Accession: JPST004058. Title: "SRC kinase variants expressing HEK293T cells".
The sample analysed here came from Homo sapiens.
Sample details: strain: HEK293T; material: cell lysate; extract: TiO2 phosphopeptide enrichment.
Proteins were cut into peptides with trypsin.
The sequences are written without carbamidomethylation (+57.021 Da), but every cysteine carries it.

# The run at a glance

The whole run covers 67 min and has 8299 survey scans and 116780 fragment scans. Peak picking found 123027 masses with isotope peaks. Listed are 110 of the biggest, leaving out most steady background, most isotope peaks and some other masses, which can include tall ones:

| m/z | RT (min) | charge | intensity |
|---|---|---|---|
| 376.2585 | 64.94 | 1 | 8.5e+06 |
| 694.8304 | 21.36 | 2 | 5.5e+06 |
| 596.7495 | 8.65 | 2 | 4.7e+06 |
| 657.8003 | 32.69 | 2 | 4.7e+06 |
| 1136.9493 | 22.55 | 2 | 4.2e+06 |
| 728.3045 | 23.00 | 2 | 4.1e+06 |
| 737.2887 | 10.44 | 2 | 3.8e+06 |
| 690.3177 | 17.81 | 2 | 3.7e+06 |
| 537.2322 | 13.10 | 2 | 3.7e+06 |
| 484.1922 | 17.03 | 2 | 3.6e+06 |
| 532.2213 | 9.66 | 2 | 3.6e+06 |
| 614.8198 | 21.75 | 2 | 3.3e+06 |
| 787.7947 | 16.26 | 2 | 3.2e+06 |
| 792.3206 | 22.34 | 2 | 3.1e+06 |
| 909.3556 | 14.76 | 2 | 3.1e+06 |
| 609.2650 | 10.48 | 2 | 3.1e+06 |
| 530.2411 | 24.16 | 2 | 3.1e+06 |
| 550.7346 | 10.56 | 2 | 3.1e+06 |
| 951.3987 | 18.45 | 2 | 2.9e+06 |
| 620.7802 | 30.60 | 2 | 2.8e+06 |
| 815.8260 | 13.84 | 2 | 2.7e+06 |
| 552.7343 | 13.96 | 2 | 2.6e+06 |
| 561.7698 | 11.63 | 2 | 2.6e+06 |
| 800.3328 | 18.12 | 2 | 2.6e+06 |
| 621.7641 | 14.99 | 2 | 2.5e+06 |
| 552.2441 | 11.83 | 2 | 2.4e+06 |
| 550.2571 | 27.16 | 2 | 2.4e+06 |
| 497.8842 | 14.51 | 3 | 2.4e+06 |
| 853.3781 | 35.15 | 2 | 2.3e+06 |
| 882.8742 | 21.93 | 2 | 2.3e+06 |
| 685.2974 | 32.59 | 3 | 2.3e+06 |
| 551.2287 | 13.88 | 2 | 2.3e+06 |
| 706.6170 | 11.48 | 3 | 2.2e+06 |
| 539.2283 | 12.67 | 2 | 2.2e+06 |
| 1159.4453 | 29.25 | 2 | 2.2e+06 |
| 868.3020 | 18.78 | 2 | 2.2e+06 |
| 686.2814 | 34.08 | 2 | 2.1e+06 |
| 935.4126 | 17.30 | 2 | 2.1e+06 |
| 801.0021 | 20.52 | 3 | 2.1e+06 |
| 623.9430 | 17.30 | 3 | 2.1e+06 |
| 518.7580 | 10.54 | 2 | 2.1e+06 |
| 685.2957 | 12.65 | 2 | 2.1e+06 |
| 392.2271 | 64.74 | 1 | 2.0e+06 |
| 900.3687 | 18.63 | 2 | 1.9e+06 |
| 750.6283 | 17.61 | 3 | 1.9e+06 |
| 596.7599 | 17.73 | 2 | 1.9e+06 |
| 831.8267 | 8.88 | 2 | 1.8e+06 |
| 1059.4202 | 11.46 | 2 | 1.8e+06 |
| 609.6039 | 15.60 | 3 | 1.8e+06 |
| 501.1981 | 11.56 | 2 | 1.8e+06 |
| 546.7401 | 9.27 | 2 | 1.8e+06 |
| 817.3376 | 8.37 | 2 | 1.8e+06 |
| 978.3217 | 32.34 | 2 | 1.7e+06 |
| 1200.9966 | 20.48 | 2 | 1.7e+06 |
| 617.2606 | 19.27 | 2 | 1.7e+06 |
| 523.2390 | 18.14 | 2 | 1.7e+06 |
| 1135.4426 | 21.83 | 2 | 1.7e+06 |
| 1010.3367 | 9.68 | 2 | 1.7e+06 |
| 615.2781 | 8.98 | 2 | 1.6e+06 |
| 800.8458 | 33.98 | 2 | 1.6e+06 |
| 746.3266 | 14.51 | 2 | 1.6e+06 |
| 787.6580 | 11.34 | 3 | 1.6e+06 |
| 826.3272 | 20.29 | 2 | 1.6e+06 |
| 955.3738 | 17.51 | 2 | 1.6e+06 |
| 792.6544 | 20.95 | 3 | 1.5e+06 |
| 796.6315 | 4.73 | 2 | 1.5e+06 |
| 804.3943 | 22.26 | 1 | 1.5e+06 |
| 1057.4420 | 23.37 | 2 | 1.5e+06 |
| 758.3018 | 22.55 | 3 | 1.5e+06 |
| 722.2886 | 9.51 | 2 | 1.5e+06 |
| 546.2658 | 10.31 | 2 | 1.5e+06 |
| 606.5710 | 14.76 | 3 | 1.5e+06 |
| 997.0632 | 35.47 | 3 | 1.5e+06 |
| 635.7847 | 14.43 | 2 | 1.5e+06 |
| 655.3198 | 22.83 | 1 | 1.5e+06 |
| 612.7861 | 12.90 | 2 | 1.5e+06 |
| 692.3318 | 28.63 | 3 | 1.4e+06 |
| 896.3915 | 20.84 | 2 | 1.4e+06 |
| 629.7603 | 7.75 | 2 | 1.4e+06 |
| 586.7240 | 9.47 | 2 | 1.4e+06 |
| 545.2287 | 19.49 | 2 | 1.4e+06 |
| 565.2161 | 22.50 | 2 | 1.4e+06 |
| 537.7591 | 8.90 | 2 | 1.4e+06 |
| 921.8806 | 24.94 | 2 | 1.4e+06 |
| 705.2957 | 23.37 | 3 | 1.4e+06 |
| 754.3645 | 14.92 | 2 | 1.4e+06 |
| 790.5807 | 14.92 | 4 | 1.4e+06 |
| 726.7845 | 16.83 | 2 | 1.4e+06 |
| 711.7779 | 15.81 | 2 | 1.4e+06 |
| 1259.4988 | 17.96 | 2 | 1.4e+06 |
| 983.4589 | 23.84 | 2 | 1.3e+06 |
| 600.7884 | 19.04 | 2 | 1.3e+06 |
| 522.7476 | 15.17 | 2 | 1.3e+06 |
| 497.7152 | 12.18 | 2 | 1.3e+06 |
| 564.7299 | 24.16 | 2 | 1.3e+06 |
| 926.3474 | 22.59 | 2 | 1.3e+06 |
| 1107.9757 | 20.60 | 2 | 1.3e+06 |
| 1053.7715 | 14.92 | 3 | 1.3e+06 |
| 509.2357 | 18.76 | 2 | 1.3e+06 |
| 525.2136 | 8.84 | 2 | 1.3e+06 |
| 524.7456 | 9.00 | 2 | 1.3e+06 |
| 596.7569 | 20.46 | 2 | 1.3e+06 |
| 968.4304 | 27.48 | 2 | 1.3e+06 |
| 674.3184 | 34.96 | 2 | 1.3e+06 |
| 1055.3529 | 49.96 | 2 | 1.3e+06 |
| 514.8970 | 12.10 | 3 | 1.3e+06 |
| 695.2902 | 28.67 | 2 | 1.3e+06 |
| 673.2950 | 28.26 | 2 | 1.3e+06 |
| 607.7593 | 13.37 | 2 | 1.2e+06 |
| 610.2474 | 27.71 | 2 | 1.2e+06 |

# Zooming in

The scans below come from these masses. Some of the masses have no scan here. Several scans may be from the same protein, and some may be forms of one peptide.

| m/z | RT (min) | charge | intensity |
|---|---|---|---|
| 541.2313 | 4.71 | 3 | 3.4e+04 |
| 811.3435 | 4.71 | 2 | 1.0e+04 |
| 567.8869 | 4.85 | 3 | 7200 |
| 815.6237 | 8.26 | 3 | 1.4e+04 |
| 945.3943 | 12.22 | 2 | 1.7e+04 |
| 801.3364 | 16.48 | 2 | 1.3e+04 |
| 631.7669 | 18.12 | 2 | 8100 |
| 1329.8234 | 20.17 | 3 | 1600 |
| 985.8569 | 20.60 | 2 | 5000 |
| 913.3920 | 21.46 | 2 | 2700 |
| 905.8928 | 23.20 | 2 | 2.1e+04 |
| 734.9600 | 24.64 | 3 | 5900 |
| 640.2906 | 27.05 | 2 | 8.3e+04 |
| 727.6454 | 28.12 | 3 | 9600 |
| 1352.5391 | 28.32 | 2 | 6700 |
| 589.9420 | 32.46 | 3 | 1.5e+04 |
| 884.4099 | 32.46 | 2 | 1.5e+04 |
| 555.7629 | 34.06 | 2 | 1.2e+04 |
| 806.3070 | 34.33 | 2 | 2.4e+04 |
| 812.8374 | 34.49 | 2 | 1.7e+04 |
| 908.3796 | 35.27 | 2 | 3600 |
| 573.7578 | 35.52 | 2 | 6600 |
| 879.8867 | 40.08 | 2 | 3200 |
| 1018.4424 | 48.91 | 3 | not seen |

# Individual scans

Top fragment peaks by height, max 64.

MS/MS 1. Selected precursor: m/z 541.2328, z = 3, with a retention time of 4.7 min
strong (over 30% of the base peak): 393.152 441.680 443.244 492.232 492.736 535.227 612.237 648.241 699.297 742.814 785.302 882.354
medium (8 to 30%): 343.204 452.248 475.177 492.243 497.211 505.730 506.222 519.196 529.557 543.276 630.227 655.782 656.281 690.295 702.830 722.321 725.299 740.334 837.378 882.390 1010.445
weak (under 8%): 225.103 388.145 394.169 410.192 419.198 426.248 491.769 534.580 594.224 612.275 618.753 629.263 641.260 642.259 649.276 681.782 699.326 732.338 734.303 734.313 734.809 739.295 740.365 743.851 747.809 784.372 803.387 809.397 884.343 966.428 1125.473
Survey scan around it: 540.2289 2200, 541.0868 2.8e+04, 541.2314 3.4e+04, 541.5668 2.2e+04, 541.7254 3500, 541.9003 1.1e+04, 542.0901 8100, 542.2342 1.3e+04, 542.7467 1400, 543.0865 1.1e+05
Likeliest peptide: HSSGQDKPHETY[+79.9663]R - 99%
What each peak is: {"388.145": "int(SGQD)", "393.152": "y5(2+)", "410.192": "b8-H2O(2+)", "419.198": "b8(2+)", "441.680": "y6(2+)", "497.211": "b5", "505.730": "y7(2+)", "519.196": "y3", "535.227": "precursor-H2O(3+)", "594.224": "b6-H2O", "612.237": "b6", "618.753": "y9-NH3(2+)", "630.227": "y4-H2O", "648.241": "y4", "655.782": "y10(2+)", "690.295": "y11-H2O(2+)", "699.297": "y11(2+)", "722.321": "b7-H2O", "734.303": "y12-NH3(2+)", "734.809": "y12-NH3(2+) isotope", "740.334": "b7", "742.814": "y12(2+)", "785.302": "y5", "882.354": "y6", "1010.445": "y7", "1125.473": "y8"}

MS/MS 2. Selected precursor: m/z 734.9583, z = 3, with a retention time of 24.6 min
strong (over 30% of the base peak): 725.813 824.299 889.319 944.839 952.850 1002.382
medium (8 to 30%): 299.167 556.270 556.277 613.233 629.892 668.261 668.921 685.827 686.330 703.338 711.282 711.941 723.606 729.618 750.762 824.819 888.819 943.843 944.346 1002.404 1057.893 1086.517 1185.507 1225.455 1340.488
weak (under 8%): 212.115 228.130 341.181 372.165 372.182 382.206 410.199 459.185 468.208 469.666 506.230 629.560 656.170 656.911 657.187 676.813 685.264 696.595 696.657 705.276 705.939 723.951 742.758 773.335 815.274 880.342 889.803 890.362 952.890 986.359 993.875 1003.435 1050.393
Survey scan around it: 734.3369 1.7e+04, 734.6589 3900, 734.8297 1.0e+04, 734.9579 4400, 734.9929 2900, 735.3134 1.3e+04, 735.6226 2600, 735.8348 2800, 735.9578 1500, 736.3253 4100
Likeliest peptide: AQVQEFCDY[+79.9663]GTKEECMK - 90%
What each peak is: {"299.167": "b3", "410.199": "b4-NH3", "556.270": "b5", "613.233": "y9(2+)", "703.338": "b6", "750.762": "y11(2+)", "824.299": "y12(2+)", "888.819": "y13(2+)", "889.319": "y13(2+) isotope", "943.843": "y14-H2O(2+)", "944.346": "y14-H2O(2+) isotope", "952.850": "y14(2+)", "993.875": "y15-NH3(2+)", "1002.382": "y15(2+)", "1057.893": "y16-NH3(2+)", "1225.455": "y9", "1340.488": "y10"}

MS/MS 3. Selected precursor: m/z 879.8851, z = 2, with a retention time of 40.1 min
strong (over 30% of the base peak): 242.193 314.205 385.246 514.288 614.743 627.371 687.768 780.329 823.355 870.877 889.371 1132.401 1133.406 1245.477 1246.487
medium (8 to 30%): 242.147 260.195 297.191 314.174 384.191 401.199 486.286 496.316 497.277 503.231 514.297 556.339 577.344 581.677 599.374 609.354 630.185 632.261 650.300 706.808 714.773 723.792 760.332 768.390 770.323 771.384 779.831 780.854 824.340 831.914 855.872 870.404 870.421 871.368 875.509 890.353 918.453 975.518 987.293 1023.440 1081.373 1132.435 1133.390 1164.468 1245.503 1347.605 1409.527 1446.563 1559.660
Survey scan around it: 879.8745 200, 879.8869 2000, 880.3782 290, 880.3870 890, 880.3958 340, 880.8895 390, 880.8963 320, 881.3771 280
Likeliest peptide: LSLAEIY[+79.9663]EQEY[+79.9663]IK - 99%
What each peak is: {"260.195": "y2", "314.205": "b3", "385.246": "b4", "503.231": "y3", "514.288": "b5", "599.374": "a6", "609.354": "b6-H2O", "614.743": "y8-NH3(2+)", "627.371": "b6", "630.185": "int(Y[+79.9663]EQE)", "632.261": "y4", "687.768": "y9(2+)", "714.773": "y10-NH3(2+)", "760.332": "y5", "779.831": "y11(2+)", "823.355": "y12(2+)", "870.404": "b7", "870.877": "precursor-H2O(2+)", "871.368": "precursor-NH3(2+)", "889.371": "y6", "1132.401": "y7", "1133.406": "y7 isotope", "1245.477": "y8"}

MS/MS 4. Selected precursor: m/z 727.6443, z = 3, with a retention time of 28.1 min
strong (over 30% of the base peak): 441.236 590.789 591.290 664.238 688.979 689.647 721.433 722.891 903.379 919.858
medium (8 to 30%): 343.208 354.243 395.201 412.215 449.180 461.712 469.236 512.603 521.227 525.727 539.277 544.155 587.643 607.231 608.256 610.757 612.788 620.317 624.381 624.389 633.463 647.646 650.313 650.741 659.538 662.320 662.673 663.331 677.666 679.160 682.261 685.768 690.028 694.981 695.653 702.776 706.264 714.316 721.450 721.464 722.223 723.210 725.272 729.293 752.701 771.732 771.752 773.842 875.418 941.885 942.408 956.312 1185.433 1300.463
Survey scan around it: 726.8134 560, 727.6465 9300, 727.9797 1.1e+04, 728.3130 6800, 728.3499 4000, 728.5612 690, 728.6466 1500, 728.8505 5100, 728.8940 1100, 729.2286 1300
Likeliest peptide: unassigned

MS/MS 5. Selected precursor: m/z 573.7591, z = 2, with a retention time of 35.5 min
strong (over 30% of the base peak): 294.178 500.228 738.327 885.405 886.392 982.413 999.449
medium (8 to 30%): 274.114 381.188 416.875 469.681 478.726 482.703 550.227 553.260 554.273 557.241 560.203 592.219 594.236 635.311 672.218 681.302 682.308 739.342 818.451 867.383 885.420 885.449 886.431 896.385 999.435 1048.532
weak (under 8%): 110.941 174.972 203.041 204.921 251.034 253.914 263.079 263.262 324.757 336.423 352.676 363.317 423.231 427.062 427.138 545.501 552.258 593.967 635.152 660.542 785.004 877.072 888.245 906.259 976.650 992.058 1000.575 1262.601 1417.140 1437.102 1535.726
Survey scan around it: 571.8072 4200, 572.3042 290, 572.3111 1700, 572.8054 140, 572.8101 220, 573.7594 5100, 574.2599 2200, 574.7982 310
Likeliest peptide: FNFGEEEFK - 99%
What each peak is: {"294.178": "y2", "381.188": "a3", "423.231": "y3", "500.228": "y8(2+)", "552.258": "y4", "681.302": "y5", "738.327": "y6", "867.383": "y7-H2O", "885.405": "y7", "982.413": "b8-H2O", "999.435": "y8"}

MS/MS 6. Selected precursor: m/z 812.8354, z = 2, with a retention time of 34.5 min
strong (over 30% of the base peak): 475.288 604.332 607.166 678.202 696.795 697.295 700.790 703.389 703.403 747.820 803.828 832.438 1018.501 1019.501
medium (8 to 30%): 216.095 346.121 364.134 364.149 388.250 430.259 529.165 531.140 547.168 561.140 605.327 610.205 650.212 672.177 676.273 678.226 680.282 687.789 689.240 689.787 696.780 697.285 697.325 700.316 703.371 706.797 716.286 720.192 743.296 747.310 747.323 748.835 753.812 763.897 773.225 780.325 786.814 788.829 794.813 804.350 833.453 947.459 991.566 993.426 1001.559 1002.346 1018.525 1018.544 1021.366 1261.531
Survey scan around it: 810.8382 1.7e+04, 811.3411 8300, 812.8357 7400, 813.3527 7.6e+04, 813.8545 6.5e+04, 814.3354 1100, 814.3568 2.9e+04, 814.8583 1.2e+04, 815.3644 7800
Likeliest peptide: MTMY[+79.9663]ADEVESQLK - 99%
What each peak is: {"346.121": "b3-H2O", "364.134": "b3", "388.250": "y3", "475.288": "y4", "561.140": "int(MY[+79.9663]AD)", "604.332": "y5", "607.166": "b4", "678.202": "b5", "687.789": "y11-H2O(2+)", "696.795": "y11(2+)", "697.295": "y11(2+) isotope", "703.403": "y6", "747.310": "y12(2+)", "803.828": "precursor-H2O(2+)", "832.438": "y7", "947.459": "y8", "1018.501": "y9", "1261.531": "y10"}

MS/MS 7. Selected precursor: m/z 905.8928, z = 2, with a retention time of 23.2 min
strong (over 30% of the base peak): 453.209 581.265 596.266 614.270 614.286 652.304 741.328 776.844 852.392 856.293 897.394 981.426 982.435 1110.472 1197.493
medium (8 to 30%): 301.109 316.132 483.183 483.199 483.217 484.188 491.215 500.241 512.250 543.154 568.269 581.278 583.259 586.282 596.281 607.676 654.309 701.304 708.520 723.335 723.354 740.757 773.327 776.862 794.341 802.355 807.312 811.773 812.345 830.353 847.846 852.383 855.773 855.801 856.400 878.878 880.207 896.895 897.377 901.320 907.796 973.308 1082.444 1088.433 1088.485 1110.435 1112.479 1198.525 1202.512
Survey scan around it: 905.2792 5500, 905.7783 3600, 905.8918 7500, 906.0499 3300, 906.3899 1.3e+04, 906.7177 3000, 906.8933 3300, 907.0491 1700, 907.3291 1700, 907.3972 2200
Likeliest peptide: EEAGGGISEEEAAQYDR - 99%
What each peak is: {"453.209": "y3", "483.183": "b6-H2O", "491.215": "y8(2+)", "581.265": "y4", "586.282": "a7", "596.266": "b7-H2O", "614.270": "b7", "652.304": "y5", "701.304": "b8", "723.335": "y6", "741.328": "y14(2+)", "776.844": "y15(2+)", "802.355": "a9", "812.345": "b9-H2O", "830.353": "b9", "852.383": "y7", "896.895": "precursor-H2O(2+)", "897.377": "precursor-NH3(2+)", "897.394": "precursor-H2O(2+) isotope", "981.426": "y8", "982.435": "y8 isotope", "1088.433": "b11", "1110.472": "y9", "1197.493": "y10"}

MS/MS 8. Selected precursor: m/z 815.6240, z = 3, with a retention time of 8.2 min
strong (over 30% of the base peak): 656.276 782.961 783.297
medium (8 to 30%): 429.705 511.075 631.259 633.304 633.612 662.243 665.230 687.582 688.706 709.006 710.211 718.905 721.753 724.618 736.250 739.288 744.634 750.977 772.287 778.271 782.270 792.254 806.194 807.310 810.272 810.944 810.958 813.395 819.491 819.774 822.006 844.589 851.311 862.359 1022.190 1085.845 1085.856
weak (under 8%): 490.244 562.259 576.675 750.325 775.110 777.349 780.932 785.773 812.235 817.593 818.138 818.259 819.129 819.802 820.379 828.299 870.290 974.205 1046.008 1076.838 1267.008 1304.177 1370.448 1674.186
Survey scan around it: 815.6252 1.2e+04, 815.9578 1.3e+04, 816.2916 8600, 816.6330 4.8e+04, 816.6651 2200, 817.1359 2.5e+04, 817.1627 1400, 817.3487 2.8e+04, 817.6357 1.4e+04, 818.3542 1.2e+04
Likeliest peptide: DCKEEENKS[+79.9663]S[+79.9663]SEGGDAGNDTR - 30% or DCKEEENKS[+79.9663]SS[+79.9663]EGGDAGNDTR - 15% or DCKEEENKSS[+79.9663]S[+79.9663]EGGDAGNDTR - 15% or something unlisted - 40%
What each peak is under the best match: {"562.259": "y5", "633.304": "y6", "662.243": "b5", "782.961": "precursor-H3PO4(3+)", "792.254": "b12(2+)", "812.235": "b13-NH3(2+)", "862.359": "y9", "1076.838": "b19-NH3(2+)"}

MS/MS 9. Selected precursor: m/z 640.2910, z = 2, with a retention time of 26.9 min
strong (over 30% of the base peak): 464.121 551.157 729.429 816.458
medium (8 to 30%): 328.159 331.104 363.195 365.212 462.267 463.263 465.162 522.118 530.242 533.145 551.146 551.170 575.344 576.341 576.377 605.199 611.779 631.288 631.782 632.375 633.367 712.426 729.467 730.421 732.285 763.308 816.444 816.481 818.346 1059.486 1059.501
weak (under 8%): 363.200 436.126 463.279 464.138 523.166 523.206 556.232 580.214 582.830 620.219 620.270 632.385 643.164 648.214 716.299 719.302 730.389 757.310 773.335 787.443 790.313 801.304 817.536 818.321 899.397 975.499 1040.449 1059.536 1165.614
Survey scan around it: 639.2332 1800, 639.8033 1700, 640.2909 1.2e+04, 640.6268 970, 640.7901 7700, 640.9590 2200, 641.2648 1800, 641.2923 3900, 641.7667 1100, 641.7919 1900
Likeliest peptide: GYY[+79.9663]SPGIVSTR - 99%
What each peak is: {"363.200": "y3", "365.212": "y7(2+)", "436.126": "a3", "462.267": "y4", "464.121": "b3", "530.242": "y9(2+)", "533.145": "b4-H2O", "551.157": "b4", "575.344": "y5", "611.779": "y10(2+)", "631.288": "precursor-H2O(2+)", "631.782": "precursor-NH3(2+)", "632.375": "y6", "648.214": "b5", "729.429": "y7", "790.313": "a7", "816.458": "y8", "818.321": "b7", "1059.486": "y9"}

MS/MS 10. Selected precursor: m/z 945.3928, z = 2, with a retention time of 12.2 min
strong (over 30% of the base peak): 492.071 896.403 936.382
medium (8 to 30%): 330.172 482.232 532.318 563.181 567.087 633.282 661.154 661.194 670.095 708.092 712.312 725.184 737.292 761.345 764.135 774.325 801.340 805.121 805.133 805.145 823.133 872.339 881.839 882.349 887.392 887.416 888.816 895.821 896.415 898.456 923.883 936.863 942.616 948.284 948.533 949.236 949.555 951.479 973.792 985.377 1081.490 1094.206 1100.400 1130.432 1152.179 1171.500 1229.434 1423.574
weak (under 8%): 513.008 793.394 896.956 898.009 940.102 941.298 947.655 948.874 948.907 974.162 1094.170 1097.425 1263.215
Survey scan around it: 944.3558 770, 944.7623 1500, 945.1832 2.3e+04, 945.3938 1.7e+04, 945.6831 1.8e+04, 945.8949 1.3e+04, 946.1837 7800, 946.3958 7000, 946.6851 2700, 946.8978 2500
Likeliest peptide: KNSSTDQGS[+79.9663]DEEGSLQK - 98%
What each peak is: {"330.172": "b3", "532.318": "y5", "633.282": "b6", "737.292": "y13(2+)", "761.345": "b7", "801.340": "b8-NH3", "872.339": "b16(2+)", "887.392": "b9-H3PO4", "887.416": "y8-H2O", "896.403": "precursor-H3PO4(2+)", "936.382": "precursor-H2O(2+)", "936.863": "precursor-NH3(2+)", "985.377": "b9", "1100.400": "b10", "1229.434": "b11"}

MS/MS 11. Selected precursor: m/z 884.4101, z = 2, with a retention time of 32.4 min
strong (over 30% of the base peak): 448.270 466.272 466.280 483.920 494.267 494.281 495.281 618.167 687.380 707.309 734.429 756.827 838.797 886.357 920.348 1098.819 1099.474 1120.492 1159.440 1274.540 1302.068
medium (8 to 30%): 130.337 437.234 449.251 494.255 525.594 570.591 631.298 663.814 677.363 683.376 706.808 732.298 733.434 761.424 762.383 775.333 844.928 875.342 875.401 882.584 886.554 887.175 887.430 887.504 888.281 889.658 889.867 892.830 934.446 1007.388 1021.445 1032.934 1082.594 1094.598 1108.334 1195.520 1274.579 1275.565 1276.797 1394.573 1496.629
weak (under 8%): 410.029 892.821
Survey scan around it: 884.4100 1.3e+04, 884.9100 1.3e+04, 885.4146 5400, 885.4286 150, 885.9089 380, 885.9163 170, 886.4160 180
Likeliest peptide: ALATHPGISFY[+79.9663]EEPR - 90%
What each peak is: {"466.272": "a5", "494.267": "b5", "733.434": "a8", "756.827": "y12(2+)", "761.424": "b8", "875.401": "precursor-H2O(2+)", "920.348": "y6", "1007.388": "y7", "1274.540": "y10", "1394.573": "y11-NH3", "1496.629": "b13"}

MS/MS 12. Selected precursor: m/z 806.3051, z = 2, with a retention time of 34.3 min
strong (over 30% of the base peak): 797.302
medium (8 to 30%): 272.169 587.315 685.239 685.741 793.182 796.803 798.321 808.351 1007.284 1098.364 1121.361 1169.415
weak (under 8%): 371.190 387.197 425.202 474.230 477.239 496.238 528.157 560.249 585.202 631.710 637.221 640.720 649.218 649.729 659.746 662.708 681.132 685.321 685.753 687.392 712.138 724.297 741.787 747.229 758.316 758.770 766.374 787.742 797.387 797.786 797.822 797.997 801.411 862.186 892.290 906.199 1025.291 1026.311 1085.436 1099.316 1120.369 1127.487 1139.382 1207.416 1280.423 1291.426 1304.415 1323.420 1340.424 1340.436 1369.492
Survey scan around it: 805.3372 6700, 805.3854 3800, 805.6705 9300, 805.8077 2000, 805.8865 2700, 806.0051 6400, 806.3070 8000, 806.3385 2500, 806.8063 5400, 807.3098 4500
Likeliest peptide: KDSS[+79.9663]S[+79.9663]QTMPVEDK - 15% or KDS[+79.9663]SS[+79.9663]QTMPVEDK - 15% or KDS[+79.9663]S[+79.9663]SQTMPVEDK - 10% or KDS[+79.9663]SSQT[+79.9663]MPVEDK - 5% or something unlisted - 55%
What each peak is under the best match: {"474.230": "y8(2+)", "587.315": "y5", "797.302": "precursor-H2O(2+)", "797.786": "precursor-NH3(2+)", "1007.284": "b8-H2O", "1025.291": "b8"}

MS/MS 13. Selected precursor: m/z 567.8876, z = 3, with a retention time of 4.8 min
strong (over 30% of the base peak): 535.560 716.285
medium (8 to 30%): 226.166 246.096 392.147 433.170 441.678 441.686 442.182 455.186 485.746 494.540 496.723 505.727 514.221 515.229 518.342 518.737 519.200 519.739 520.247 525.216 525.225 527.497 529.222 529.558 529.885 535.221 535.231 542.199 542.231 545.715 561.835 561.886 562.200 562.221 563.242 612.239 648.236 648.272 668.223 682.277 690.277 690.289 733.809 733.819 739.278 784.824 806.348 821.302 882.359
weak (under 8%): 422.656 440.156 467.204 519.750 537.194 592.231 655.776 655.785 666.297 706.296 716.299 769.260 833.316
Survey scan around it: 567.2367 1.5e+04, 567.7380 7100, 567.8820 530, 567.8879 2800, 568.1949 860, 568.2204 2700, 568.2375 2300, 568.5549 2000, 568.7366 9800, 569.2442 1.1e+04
Against scan 1, the neutral mass is about 79.96 Da heavier. Shared peaks include scan 1's y3, y4, y6, y6(2+), y7(2+) and y10(2+). Moved by the same mass, divided by the ion's charge: that scan's y11(2+) to 739.278.
Likeliest peptide: HSS[+79.9663]GQDKPHETY[+79.9663]R - 95%
What each peak is: {"433.170": "y6-NH3(2+)", "441.678": "y6(2+)", "442.182": "y6(2+) isotope", "496.723": "y7-H2O(2+)", "505.727": "y7(2+)", "519.200": "y3", "535.231": "precursor-H3PO4(3+)", "561.886": "precursor-H2O(3+)", "562.200": "precursor-NH3(3+)", "563.242": "y8(2+)", "592.231": "b10(2+)", "648.236": "y4", "655.776": "y10(2+)", "690.289": "y11-H3PO4(2+)", "733.809": "y12-H3PO4(2+)", "739.278": "y11(2+)", "882.359": "y6"}

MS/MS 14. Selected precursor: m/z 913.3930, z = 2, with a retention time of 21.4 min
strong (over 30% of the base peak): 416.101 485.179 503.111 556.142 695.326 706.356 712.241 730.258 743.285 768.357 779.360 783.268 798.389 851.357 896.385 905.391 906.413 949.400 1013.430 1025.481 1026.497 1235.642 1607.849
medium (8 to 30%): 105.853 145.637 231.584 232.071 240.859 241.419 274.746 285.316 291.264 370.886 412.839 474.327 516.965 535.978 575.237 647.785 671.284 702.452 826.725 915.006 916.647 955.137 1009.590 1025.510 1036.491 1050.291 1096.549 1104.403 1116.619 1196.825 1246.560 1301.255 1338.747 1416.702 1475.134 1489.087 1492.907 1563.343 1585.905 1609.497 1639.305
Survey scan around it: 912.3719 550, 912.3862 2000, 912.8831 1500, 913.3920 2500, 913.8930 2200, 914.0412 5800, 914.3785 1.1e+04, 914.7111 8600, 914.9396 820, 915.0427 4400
Likeliest peptide: GY[+79.9663]DSAGVAIDGNNHEVK - 55% or something unlisted - 45%
What each peak is: {"503.111": "b4", "556.142": "b5-H2O", "712.241": "b7-H2O", "730.258": "b7", "783.268": "b8-H2O", "1025.510": "y9", "1096.549": "y10"}

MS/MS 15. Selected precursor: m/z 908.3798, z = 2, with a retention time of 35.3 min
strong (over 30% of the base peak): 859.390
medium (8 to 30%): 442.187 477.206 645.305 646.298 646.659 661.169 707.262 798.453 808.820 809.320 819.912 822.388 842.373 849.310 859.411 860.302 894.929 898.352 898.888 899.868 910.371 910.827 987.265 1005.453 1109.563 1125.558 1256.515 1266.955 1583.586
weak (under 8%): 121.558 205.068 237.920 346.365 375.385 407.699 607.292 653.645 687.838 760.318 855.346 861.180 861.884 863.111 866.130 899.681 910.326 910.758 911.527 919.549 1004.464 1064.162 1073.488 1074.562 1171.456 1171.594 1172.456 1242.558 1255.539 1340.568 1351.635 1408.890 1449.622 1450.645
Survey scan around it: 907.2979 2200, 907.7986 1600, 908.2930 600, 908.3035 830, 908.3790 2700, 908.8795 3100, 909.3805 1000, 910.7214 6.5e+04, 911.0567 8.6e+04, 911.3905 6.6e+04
Likeliest peptide: KAS[+79.9663]PPSGLWS[+79.9663]PAYASH - 70% or KAS[+79.9663]PPS[+79.9663]GLWSPAYASH - 15% or something unlisted - 15%
What each peak is under the best match: {"477.206": "y4", "645.305": "y6", "808.820": "y14(2+)", "809.320": "y14(2+) isotope", "859.390": "precursor-H3PO4(2+)", "899.868": "precursor-NH3(2+)", "1004.464": "b9", "1073.488": "b10-H3PO4", "1171.456": "b10", "1172.456": "b10 isotope", "1255.539": "y11", "1351.635": "y13-H3PO4", "1449.622": "y13"}

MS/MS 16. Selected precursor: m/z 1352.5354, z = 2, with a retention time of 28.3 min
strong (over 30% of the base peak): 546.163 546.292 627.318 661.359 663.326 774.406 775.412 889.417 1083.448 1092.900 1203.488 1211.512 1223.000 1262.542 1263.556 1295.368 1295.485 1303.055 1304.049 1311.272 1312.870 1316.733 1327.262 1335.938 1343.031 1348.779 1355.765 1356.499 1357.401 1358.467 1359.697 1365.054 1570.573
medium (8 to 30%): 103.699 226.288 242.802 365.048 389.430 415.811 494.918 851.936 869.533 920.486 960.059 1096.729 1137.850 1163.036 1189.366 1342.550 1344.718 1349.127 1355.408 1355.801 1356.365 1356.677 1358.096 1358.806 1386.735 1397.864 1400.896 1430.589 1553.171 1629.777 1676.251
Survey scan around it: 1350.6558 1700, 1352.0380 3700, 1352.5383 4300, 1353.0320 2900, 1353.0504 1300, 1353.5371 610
Likeliest peptide: S[+79.9663]LGKDGSLEDDEDEEDDLDEGVGGK picked at isotope +1 - 85% or something unlisted - 15%
What each peak is: {"546.292": "y6", "627.318": "b7-H3PO4", "774.406": "y8", "775.412": "y8 isotope", "889.417": "y9", "1203.488": "y23-NH3(2+)", "1262.542": "y12", "1263.556": "y12 isotope", "1303.055": "precursor-H3PO4(2+)", "1343.031": "precursor-H2O(2+)", "1570.573": "b14"}

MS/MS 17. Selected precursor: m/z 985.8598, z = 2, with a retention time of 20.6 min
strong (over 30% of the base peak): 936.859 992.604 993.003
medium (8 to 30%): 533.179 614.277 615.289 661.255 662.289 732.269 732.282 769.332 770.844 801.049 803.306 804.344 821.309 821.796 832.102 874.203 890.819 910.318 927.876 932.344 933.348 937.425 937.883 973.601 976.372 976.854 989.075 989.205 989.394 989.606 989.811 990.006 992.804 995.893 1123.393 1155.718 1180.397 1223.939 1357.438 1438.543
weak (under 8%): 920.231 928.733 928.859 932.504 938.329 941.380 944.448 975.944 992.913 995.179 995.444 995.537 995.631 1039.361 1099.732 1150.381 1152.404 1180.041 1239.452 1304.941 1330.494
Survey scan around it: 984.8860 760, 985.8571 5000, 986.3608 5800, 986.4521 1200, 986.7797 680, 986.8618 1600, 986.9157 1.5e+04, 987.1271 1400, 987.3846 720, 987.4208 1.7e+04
Against scan 7, this peptide measures about 159.93 Da heavier. Shared peaks include scan 7's b7. Moved by the same mass, divided by the ion's charge: scan 7's y10 to 1357.438, y14(2+) to 821.309.
Likeliest peptide: EEAGGGIS[+79.9663]EEEAAQY[+79.9663]DR - 90%
What each peak is: {"533.179": "y3", "614.277": "b7", "732.269": "y5", "803.306": "y6", "821.309": "y14(2+)", "910.318": "b9", "932.344": "y7", "936.859": "precursor-H3PO4(2+)", "941.380": "b10-H3PO4", "976.854": "precursor-H2O(2+)", "1039.361": "b10", "1150.381": "b11-H2O", "1239.452": "b12", "1357.438": "y10", "1438.543": "b14"}

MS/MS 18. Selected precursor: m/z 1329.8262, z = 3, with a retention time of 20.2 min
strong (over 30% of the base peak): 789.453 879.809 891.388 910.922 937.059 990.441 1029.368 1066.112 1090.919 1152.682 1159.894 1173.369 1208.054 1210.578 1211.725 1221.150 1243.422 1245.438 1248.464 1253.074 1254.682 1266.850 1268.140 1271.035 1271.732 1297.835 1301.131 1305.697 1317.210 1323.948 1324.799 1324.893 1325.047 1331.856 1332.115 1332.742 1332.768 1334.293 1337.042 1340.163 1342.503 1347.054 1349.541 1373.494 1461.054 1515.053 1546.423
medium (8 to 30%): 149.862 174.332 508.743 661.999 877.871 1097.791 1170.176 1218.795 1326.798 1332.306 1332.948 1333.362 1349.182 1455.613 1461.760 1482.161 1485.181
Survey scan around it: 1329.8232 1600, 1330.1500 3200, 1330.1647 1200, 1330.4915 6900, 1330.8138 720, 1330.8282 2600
Likeliest peptide: no reliable match

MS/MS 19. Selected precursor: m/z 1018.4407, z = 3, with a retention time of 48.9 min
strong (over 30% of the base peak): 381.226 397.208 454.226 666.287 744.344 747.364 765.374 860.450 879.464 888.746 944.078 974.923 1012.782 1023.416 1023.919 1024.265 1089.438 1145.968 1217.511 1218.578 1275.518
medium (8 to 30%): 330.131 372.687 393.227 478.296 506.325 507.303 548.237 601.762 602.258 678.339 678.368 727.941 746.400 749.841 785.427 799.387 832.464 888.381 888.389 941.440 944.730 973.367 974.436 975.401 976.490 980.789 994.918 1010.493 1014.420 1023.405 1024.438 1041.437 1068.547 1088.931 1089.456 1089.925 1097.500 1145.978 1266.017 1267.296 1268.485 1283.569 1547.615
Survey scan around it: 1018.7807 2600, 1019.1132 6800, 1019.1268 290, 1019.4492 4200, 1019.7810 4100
Likeliest peptide: no reliable match

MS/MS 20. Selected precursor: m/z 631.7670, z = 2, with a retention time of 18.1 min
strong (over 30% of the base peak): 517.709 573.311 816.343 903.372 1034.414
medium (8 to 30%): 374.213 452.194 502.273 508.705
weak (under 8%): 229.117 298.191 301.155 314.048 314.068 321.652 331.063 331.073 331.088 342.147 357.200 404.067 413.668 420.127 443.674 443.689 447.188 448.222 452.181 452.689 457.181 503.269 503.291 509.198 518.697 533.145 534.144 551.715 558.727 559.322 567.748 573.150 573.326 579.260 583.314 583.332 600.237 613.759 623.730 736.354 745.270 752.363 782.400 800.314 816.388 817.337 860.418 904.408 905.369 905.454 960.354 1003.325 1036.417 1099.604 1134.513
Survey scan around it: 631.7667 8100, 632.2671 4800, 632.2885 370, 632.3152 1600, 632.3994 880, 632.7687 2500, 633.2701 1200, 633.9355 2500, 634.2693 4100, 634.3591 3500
Likeliest peptide: EVMSY[+79.9663]AQAQR - 99%
What each peak is: {"229.117": "b2", "342.147": "b3-H2O", "374.213": "y3", "443.674": "y7-NH3(2+)", "447.188": "b4", "452.194": "y7(2+)", "502.273": "y4", "508.705": "y8-H2O(2+)", "509.198": "y8-NH3(2+)", "517.709": "y8(2+)", "533.145": "int(MSY[+79.9663]A)", "558.727": "y9-NH3(2+)", "573.311": "y5", "816.343": "y6", "903.372": "y7", "960.354": "b8", "1034.414": "y8"}

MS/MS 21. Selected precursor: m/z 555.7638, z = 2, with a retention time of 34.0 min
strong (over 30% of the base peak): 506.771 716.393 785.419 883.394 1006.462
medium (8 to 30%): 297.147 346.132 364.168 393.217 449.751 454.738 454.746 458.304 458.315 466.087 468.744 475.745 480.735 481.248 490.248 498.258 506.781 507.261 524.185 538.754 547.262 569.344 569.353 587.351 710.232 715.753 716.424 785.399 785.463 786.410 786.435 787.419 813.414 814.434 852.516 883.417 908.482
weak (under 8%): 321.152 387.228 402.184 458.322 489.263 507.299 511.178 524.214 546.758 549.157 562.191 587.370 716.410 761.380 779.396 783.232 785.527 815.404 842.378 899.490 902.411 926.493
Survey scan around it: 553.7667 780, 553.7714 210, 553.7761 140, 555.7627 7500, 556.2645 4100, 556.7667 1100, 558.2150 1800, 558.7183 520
Likeliest peptide: NLS[+79.9663]EEGLLR - 99%
What each peak is: {"393.217": "y7-H3PO4(2+)", "449.751": "y8-H3PO4(2+)", "458.304": "y4", "506.771": "precursor-H3PO4(2+)", "524.185": "b4", "546.758": "precursor-H2O(2+)", "547.262": "precursor-H2O(2+) isotope", "569.344": "y5-H2O", "587.351": "y5", "710.232": "b6", "716.393": "y6", "785.419": "y7-H3PO4", "883.394": "y7"}

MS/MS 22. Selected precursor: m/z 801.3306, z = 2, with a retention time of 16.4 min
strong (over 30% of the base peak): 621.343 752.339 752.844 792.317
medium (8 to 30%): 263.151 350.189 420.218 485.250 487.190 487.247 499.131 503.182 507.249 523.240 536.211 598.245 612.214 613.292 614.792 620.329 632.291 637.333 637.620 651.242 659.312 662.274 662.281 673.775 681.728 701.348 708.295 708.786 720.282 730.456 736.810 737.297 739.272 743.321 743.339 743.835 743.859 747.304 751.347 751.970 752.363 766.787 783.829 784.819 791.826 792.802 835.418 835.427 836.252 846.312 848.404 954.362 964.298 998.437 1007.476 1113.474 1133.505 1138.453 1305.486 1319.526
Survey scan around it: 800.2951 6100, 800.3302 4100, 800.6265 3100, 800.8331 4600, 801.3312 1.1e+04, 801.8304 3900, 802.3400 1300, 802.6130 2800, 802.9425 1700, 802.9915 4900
Likeliest peptide: EGPSGS[+79.9663]GDSQLSASSR - 90% or EGPS[+79.9663]GSGDSQLSASSR - 10%
What each peak is under the best match: {"420.218": "y4", "507.249": "y5", "620.329": "y6", "651.242": "y13-NH3(2+)", "659.312": "y14-H3PO4(2+)", "708.295": "y14(2+)", "736.810": "y15(2+)", "752.339": "precursor-H3PO4(2+)", "752.844": "precursor-H3PO4(2+) isotope", "792.317": "precursor-H2O(2+)", "792.802": "precursor-NH3(2+)", "835.427": "y8", "836.252": "b9-H2O", "964.298": "b10-H2O", "1007.476": "y10", "1133.505": "y12-H3PO4"}

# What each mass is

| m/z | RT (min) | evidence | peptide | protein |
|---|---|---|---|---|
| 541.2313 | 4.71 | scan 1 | HSSGQDKPHETY[+79.9663]R | GTF3C1 |
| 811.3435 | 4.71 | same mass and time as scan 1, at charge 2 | HSSGQDKPHETY[+79.9663]R | GTF3C1 |
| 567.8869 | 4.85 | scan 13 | HSS[+79.9663]GQDKPHETY[+79.9663]R | GTF3C1 |
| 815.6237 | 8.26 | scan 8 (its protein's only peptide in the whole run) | DCKEEENKS[+79.9663]S[+79.9663]SEGGDAGNDTR (only a guess) | HDGFL3, if the peptide is right (rests on one peptide) |
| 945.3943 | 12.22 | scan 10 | KNSSTDQGS[+79.9663]DEEGSLQK | GTF3C1 |
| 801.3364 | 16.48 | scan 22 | EGPSGS[+79.9663]GDSQLSASSR (site uncertain) | GTF3C1 |
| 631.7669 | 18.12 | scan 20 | EVMSY[+79.9663]AQAQR | BRPF1 |
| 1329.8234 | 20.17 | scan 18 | unknown | - |
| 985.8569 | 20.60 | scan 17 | EEAGGGIS[+79.9663]EEEAAQY[+79.9663]DR | SAE1 |
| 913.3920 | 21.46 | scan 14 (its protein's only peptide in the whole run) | GY[+79.9663]DSAGVAIDGNNHEVK (uncertain) | GFPT2, if the peptide is right (rests on one peptide) |
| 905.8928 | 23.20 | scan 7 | EEAGGGISEEEAAQYDR | SAE1 |
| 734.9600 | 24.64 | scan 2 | AQVQEFCDY[+79.9663]GTKEECMK | METTL3 |
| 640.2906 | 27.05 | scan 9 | GYY[+79.9663]SPGIVSTR | GTF3C1 |
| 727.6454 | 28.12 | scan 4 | unknown | - |
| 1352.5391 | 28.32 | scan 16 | S[+79.9663]LGKDGSLEDDEDEEDDLDEGVGGK picked at isotope +1 | GTF3C1 |
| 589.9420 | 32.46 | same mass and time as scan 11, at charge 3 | ALATHPGISFY[+79.9663]EEPR | GTF3C1 |
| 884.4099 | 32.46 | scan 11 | ALATHPGISFY[+79.9663]EEPR | GTF3C1 |
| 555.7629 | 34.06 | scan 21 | NLS[+79.9663]EEGLLR | GTF3C1 |
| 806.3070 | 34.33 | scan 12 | KDSS[+79.9663]S[+79.9663]QTMPVEDK (only a guess) | CIZ1, if the peptide is right |
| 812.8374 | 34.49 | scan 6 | MTMY[+79.9663]ADEVESQLK | NCBP3 |
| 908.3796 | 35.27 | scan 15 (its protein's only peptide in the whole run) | KAS[+79.9663]PPSGLWS[+79.9663]PAYASH (site uncertain) | NUP210 (rests on one peptide) |
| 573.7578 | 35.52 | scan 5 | FNFGEEEFK | DDX1 |
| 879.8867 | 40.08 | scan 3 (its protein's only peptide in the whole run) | LSLAEIY[+79.9663]EQEY[+79.9663]IK | MPHOSPH10 (rests on one peptide) |
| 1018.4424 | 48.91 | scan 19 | unknown | - |

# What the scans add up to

- Scans 1, 9, 10, 11, 13, 16, 21 and 22: 7 peptides of General transcription factor 3C polypeptide 1 (GTF3C1, Q12789). These scans cover residues 50-64, 601-613, 665-673, 743-758, 1060-1076, 1605-1629 and 1650-1660 of its 2109 residues.